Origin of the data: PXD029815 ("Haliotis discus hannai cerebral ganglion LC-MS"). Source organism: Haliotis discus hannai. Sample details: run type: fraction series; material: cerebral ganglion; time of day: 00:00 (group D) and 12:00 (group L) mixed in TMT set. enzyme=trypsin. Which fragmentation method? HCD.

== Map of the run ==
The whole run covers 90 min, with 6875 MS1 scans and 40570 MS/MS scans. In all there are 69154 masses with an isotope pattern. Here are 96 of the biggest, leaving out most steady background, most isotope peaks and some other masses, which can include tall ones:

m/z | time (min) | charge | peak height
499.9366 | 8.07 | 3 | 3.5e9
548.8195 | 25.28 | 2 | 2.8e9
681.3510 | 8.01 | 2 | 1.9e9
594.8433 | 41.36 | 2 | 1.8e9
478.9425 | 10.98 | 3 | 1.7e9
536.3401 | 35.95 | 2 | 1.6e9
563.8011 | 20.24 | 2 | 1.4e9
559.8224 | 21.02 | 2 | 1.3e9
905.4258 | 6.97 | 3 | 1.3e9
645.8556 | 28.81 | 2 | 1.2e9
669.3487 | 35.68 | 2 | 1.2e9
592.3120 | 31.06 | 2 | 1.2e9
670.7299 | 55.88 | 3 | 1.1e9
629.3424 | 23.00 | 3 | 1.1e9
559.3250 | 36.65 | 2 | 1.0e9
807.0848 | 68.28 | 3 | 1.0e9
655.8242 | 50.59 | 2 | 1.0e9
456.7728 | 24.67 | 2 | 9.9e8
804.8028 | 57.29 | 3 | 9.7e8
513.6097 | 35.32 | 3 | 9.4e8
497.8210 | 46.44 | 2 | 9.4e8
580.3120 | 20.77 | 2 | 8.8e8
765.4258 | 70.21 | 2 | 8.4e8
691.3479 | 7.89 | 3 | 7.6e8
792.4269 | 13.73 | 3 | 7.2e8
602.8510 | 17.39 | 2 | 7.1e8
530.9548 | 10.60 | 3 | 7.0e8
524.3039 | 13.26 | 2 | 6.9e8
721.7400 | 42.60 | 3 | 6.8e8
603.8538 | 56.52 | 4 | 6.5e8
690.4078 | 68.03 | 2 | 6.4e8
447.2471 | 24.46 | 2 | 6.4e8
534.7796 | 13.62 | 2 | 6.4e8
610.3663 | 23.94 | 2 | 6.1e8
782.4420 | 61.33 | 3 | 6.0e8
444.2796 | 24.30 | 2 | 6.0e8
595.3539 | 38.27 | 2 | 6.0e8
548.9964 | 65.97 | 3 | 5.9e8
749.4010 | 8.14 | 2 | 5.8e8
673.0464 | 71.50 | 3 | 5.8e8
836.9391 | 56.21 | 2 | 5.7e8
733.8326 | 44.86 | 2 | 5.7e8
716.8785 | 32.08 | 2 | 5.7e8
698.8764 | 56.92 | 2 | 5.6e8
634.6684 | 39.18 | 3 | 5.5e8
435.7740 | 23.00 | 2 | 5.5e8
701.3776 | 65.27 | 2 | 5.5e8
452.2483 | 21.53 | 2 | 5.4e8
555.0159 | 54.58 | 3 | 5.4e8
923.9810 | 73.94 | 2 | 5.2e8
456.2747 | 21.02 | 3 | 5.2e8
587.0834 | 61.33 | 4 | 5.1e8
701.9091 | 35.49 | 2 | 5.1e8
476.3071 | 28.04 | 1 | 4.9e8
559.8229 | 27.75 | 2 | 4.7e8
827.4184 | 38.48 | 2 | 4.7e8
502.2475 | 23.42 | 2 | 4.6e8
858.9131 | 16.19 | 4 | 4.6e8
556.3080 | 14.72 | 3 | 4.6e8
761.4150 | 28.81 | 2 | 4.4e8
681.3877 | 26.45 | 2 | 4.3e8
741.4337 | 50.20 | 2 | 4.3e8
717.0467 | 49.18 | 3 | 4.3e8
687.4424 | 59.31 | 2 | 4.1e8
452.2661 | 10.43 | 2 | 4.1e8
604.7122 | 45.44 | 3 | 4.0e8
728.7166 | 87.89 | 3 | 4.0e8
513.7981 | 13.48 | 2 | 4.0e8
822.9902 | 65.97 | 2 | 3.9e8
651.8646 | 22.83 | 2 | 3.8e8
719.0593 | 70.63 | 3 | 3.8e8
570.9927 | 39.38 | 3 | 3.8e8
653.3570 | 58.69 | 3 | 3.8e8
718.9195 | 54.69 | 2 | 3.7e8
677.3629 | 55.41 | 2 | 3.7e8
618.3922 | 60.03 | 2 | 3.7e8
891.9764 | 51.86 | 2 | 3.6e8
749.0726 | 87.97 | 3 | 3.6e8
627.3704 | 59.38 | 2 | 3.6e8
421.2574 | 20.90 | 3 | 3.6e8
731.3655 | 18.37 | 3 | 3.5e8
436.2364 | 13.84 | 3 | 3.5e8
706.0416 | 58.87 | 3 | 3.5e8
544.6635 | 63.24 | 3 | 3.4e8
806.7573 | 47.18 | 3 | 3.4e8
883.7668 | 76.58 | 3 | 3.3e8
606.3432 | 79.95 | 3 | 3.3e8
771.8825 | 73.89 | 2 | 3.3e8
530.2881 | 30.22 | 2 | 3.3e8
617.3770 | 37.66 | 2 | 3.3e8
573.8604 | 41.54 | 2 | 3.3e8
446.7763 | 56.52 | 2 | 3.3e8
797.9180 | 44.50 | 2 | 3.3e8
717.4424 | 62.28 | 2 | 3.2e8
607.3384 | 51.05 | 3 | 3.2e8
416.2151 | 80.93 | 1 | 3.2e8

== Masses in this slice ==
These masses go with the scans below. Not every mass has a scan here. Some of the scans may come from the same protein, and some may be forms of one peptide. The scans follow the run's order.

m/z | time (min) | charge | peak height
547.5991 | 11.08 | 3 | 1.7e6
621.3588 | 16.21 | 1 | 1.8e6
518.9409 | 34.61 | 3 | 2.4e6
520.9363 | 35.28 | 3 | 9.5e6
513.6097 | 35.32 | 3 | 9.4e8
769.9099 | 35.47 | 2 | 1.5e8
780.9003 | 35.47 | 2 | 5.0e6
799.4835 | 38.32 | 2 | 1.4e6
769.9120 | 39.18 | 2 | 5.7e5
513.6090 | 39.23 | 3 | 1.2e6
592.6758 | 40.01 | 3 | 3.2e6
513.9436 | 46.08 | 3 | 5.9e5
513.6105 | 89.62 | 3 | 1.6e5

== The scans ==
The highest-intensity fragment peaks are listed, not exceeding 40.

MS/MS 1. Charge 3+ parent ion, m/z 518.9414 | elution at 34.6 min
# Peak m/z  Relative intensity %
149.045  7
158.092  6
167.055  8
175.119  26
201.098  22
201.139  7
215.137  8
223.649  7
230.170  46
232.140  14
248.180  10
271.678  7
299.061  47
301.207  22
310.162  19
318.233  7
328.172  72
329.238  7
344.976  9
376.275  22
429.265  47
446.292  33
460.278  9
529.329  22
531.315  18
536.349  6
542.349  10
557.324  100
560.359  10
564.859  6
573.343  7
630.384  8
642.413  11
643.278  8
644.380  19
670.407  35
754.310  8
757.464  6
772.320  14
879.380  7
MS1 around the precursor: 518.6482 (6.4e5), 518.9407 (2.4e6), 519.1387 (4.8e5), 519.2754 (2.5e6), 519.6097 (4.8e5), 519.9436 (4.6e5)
Assignments: y1-NH3 158.092 | y1 175.119 | whole tag 230.170 | b1 301.207 | y2-H2O 310.162 | y2 328.172 | b2 429.265 | a3 529.329 | b3 557.324 | a4 642.413 | y5 643.278 | b4 670.407 | y6-H2O 754.310 | y6 772.320
Call: (+229.16)-AQQLIEEADH(+15.99)R
Chance of being right: 0.90
Competing matches: nothing close
From: Paramyosin (A0A286QYA2, Haliotis discus)

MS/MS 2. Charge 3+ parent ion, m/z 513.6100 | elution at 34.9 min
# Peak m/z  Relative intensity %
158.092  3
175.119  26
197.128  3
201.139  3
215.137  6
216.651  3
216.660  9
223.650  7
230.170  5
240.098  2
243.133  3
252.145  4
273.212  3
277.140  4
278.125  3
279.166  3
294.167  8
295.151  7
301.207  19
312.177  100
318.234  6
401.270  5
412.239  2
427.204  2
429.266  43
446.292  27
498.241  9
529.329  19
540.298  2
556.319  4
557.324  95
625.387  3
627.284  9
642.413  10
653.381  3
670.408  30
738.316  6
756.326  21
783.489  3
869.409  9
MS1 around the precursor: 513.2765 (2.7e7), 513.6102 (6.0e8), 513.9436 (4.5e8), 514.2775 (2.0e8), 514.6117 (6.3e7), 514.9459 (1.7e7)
Against scan 1, this peptide measures about 15.99 Da lighter. Recurring here: scan 1's b1, b2, b3, b4 and y1. Moved by the same mass: scan 1's y2 to 312.177, y5 to 627.284, y6 to 756.326.
Assignments: y1-NH3 158.092 | y1 175.119 | internal IE-CO 215.137 | whole tag 230.170 | internal IE 243.133 | a1 273.212 | y2-H2O 294.167 | y2-NH3 295.151 | b1 301.207 | y2 312.177 | a2 401.270 | b2-NH3 412.239 | y3 427.204 | b2 429.266 | y4 498.241 | a3 529.329 | b3-NH3 540.298 | b3 557.324 | y5 627.284 | a4 642.413 | b4-NH3 653.381 | b4 670.408 | y6-H2O 738.316 | y6 756.326 | b5 783.489 | y7 869.409
Call: (+229.16)-AQQLIEEADHR
Chance of being right: 0.99
Competing matches: nothing close
From: Paramyosin (A0A286QYA2, Haliotis discus)

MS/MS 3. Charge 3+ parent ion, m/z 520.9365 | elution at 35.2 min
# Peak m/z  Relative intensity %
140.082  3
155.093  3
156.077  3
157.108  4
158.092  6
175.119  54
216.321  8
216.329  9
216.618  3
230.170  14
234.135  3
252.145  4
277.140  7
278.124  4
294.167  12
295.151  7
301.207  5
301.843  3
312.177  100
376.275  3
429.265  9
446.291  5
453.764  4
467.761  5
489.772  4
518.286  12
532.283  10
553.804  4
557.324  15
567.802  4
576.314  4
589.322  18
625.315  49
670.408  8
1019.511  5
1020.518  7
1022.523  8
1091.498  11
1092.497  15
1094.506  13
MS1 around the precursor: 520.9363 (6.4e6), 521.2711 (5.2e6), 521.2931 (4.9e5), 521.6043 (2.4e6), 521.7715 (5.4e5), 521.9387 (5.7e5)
Against scan 2, this peptide measures about 21.98 Da heavier. The peaks in common include scan 2's b1, b2, b3, b4, y1 and y2.
Assignments: y1-H2O 157.108 | y1-NH3 158.092 | y1 175.119 | whole tag 230.170 | y2-H2O 294.167 | y2-NH3 295.151 | b1 301.207 | y2 312.177 | b2 429.265 | b3 557.324 | b4 670.408
Call: (+229.16)-AQQLIEEADHR with a sodium ion in place of a proton (+21.982 Da) (unlocalised)
Chance of being right: 0.90
Competing matches: nothing close
From: Paramyosin (A0A286QYA2, Haliotis discus)

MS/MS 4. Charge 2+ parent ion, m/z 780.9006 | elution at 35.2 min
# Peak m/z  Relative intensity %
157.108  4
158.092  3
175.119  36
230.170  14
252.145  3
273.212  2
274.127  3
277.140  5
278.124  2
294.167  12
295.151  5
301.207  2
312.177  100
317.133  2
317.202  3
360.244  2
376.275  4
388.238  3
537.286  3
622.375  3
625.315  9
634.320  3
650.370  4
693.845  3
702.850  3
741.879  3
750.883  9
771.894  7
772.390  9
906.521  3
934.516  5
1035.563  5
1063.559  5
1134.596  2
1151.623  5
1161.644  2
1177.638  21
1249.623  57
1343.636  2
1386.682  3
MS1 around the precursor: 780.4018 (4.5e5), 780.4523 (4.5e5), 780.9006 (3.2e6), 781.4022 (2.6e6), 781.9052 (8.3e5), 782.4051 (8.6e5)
Same neutral mass as scan 3, in a different charge state and at about the same time. Recurring here: scan 3's b1, y1 and y2.
Assignments: y1-H2O 157.108 | y1-NH3 158.092 | y1 175.119 | whole tag 230.170 | a1 273.212 | y2-H2O 294.167 | y2-NH3 295.151 | b1 301.207 | y2 312.177 | b10²⁺ 693.845 | parent-H2O²⁺ 771.894 | parent-NH3²⁺ 772.390 | a6 906.521 | b6 934.516 | a7 1035.563 | b7 1063.559 | b8 1134.596 | b9 1249.623 | b10 1386.682
Call: (+229.16)-AQQLIEEADHR, carrying a sodium ion in place of a proton (+21.982 Da) at an undetermined site
Chance of being right: 0.90
Competing matches: nothing close
From: Paramyosin (A0A286QYA2, Haliotis discus)

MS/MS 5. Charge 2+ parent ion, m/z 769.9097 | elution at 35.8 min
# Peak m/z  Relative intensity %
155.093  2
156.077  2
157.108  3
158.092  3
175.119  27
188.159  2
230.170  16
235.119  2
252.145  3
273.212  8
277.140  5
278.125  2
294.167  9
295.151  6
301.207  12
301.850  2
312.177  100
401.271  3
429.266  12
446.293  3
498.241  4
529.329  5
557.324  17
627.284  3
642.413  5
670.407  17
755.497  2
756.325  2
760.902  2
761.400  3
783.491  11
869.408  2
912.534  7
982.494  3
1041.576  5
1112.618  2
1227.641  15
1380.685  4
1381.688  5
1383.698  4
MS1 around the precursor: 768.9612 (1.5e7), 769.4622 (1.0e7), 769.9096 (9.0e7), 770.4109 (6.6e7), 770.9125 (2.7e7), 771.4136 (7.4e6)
The same neutral mass as scan 2, in a different charge state. Recurring here: scan 2's b4, b5, y1, y2, y4, y5, y6 and y7.
Assignments: y1-H2O 157.108 | y1-NH3 158.092 | y1 175.119 | whole tag 230.170 | a1 273.212 | y2-H2O 294.167 | y2-NH3 295.151 | b1 301.207 | y2 312.177 | a2 401.271 | b2 429.266 | y4 498.241 | a3 529.329 | b3 557.324 | y5 627.284 | a4 642.413 | b4 670.407 | a5 755.497 | y6 756.325 | parent-H2O²⁺ 760.902 | parent-NH3²⁺ 761.400 | b5 783.491 | y7 869.408 | b6 912.534 | y8 982.494 | b7 1041.576 | b8 1112.618 | b9 1227.641
Call: (+229.16)-AQQLIEEADHR
Chance of being right: 0.99
Competing matches: nothing close
From: Paramyosin (A0A286QYA2, Haliotis discus)

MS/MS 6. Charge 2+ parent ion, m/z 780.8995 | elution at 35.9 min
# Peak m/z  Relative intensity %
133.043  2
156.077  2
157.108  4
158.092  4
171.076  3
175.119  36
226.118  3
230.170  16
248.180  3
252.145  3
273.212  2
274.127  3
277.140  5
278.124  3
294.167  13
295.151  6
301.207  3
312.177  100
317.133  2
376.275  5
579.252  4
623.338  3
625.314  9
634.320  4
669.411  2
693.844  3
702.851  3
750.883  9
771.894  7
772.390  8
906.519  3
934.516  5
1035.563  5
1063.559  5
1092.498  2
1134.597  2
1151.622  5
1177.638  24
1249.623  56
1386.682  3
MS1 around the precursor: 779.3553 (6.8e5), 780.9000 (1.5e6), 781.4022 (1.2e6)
The same precursor as scan 4. Shared peaks include scan 4's b6, b7, b8, b9, b10, b10²⁺, y1 and y2.
Assignments: y1-H2O 157.108 | y1-NH3 158.092 | y1 175.119 | whole tag 230.170 | a1 273.212 | y2-H2O 294.167 | y2-NH3 295.151 | b1 301.207 | y2 312.177 | b10²⁺ 693.844 | parent-H2O²⁺ 771.894 | parent-NH3²⁺ 772.390 | a6 906.519 | b6 934.516 | a7 1035.563 | b7 1063.559 | b8 1134.597 | b9 1249.623 | b10 1386.682
Call: (+229.16)-AQQLIEEADHR with a sodium ion in place of a proton (+21.982 Da) (unlocalised)
Chance of being right: 0.90
Competing matches: nothing close
From: Paramyosin (A0A286QYA2, Haliotis discus)

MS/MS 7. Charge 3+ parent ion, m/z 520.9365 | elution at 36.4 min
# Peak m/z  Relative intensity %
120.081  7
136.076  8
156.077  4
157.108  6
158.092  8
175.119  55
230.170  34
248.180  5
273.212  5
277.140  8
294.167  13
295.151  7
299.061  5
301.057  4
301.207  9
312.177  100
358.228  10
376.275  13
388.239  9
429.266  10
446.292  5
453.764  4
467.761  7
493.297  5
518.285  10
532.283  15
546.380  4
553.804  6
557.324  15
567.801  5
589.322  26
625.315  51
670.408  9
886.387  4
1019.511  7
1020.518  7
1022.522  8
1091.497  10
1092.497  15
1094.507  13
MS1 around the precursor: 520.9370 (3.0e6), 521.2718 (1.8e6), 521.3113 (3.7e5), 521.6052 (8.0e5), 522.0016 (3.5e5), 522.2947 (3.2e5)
The same precursor as scan 3. Recurring here: that scan's b1, b2, b3, b4, y1 and y2.
Assignments: y1-H2O 157.108 | y1-NH3 158.092 | y1 175.119 | whole tag 230.170 | a1 273.212 | y2-H2O 294.167 | y2-NH3 295.151 | b1 301.207 | y2 312.177 | b2 429.266 | b3 557.324 | b4 670.408
Call: (+229.16)-AQQLIEEADHR with a sodium ion in place of a proton (+21.982 Da); the site is not settled
Chance of being right: 0.90
Competing matches: nothing close
From: Paramyosin (A0A286QYA2, Haliotis discus)

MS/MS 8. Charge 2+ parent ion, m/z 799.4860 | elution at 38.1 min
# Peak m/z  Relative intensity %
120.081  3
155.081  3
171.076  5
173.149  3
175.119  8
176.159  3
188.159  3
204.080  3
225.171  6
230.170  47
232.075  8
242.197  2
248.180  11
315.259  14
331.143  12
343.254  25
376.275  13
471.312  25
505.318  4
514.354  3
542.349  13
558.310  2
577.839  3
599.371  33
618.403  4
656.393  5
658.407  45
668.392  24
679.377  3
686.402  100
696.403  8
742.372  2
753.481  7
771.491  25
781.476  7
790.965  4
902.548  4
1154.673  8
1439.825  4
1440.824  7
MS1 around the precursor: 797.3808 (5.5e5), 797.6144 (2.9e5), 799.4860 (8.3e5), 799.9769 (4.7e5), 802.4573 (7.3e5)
Assignments: whole tag 230.170 | a2 242.197 | y1 376.275 | y2 505.318 | y3 618.403 | b6-NH3 679.377 | b6 696.403 | parent-NH3²⁺ 790.965 | y6 902.548
Call: RIPLTDNAVIEK(+229.16)
Chance of being right: 0.55
Competing matches: nothing close
From: Ribosomal protein L7 (RPL7, A0A0H4PMS4, Haliotis discus), if the peptide is right

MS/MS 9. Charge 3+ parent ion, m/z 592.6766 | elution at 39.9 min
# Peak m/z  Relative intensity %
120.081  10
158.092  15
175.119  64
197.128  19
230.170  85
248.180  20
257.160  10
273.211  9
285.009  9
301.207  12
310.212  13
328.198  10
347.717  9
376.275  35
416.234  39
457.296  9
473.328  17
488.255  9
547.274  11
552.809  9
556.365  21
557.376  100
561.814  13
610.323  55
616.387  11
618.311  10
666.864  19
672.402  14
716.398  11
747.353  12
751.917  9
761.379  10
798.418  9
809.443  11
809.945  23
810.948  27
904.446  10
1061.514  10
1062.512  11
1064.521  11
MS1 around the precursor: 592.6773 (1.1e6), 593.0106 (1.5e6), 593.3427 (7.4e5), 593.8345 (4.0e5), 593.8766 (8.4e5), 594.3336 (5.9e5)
Assignments: y1-NH3 158.092 | y1 175.119 | whole tag 230.170 | y2-NH3 257.160 | a1 273.211 | b1 301.207 | y3-NH3 328.198 | b2 416.234 | b3 547.274 | b6²⁺ 552.809 | y5 557.376 | b7²⁺ 610.323 | b4 618.311 | b8²⁺ 666.864 | y6 672.402 | b9²⁺ 716.398 | b5 747.353 | b10²⁺ 751.917
Call: (+229.16)-ADMAEK(+229.16)N(+0.98)LVAVR
Chance of being right: 0.99
Competing matches: nothing close
From: Paramyosin (A0A286QYA2, Haliotis discus)

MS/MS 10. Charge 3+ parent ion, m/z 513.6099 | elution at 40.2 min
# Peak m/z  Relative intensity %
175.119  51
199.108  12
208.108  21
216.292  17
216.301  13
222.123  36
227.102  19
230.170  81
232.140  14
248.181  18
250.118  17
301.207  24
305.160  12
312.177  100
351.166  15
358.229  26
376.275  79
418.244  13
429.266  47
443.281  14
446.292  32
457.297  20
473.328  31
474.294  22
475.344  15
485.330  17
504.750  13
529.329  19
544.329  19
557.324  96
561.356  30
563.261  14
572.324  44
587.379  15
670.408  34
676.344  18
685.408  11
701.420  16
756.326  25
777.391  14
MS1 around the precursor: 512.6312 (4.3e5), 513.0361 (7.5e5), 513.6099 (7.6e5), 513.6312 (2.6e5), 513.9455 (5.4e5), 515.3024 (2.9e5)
Same precursor as scan 2, but 5 min later. Recurring here: that scan's b1, b2, b3, b4, y1, y2 and y6.
Assignments: y1 175.119 | whole tag 230.170 | b1 301.207 | y2 312.177 | b2 429.266 | a3 529.329 | b3 557.324 | b4 670.408 | y6 756.326
Call: (+229.16)-AQQLIEEADHR
Chance of being right: 0.85
Competing matches: nothing close
From: Paramyosin (A0A286QYA2, Haliotis discus)

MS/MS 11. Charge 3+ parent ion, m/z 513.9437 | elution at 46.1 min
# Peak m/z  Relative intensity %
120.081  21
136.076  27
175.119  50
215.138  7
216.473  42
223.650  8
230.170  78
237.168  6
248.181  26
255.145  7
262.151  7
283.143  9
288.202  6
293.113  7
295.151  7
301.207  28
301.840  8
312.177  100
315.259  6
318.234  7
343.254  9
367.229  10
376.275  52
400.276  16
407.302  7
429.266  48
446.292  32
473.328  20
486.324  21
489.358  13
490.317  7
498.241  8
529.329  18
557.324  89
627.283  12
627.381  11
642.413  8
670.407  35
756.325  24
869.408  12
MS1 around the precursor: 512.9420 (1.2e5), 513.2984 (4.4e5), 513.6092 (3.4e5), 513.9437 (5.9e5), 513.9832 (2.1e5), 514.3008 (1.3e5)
Assignments: y1 175.119 | whole tag 230.170 | y2-NH3 295.151 | b1 301.207 | y2 312.177 | b2 429.266 | y4 498.241 | a3 529.329 | b3 557.324 | y5 627.283 | a4 642.413 | b4 670.407 | y6 756.325 | y7 869.408
Call: (+229.16)-AQQLIEEADHR as its M+1 isotope
Chance of being right: 0.99
Competing matches: nothing close
From: Paramyosin (A0A286QYA2, Haliotis discus)

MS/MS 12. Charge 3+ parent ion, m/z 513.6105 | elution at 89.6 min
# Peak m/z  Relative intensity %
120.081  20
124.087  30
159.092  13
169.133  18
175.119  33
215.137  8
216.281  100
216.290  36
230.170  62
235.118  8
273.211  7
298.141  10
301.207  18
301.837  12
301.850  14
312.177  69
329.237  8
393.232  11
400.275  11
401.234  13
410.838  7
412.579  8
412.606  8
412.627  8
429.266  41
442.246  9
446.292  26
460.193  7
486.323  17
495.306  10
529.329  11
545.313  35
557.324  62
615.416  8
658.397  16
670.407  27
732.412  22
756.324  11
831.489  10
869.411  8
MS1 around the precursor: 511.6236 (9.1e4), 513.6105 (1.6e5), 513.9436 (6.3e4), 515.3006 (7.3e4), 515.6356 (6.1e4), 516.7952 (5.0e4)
Same precursor as scan 2, but 55 min later. The peaks in common include scan 2's b1, b2, b3, b4, y1, y2, y6 and y7.
Assignments: y1 175.119 | whole tag 230.170 | a1 273.211 | b1 301.207 | y2 312.177 | b2 429.266 | a3 529.329 | b3 557.324 | b4 670.407 | y6 756.324 | y7 869.411
Call: (+229.16)-AQQLIEEADHR
Chance of being right: 0.99
Competing matches: nothing close
From: Paramyosin (A0A286QYA2, Haliotis discus)

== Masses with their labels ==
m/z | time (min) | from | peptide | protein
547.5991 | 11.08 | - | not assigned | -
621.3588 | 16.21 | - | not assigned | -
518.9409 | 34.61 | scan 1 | (+229.16)-AQQLIEEADH(+15.99)R | Paramyosin (A0A286QYA2)
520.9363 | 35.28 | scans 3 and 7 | (+229.16)-AQQLIEEADHR with a sodium ion in place of a proton (+21.982 Da) (unlocalised) | Paramyosin (A0A286QYA2)
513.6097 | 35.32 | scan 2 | (+229.16)-AQQLIEEADHR | Paramyosin (A0A286QYA2)
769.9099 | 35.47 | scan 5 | (+229.16)-AQQLIEEADHR | Paramyosin (A0A286QYA2)
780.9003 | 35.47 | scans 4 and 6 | (+229.16)-AQQLIEEADHR plus a sodium ion in place of a proton (+21.982 Da), site not determined | Paramyosin (A0A286QYA2)
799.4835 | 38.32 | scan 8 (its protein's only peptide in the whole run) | RIPLTDNAVIEK(+229.16) (uncertain) | RPL7, if the peptide is right (rests on one peptide)
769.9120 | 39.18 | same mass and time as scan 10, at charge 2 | (+229.16)-AQQLIEEADHR | Paramyosin (A0A286QYA2)
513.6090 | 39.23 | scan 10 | (+229.16)-AQQLIEEADHR | Paramyosin (A0A286QYA2)
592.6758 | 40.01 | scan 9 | (+229.16)-ADMAEK(+229.16)N(+0.98)LVAVR | Paramyosin (A0A286QYA2)
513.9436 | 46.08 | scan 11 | (+229.16)-AQQLIEEADHR as its M+1 isotope | Paramyosin (A0A286QYA2)
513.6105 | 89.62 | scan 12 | (+229.16)-AQQLIEEADHR | Paramyosin (A0A286QYA2)

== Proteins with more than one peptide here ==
- Scans 1, 2, 3, 4, 5, 6, 7, 9, 10, 11 and 12: 2 peptides of Paramyosin (A0A286QYA2, Haliotis discus). These scans cover residues 822-844 of its 860 residues.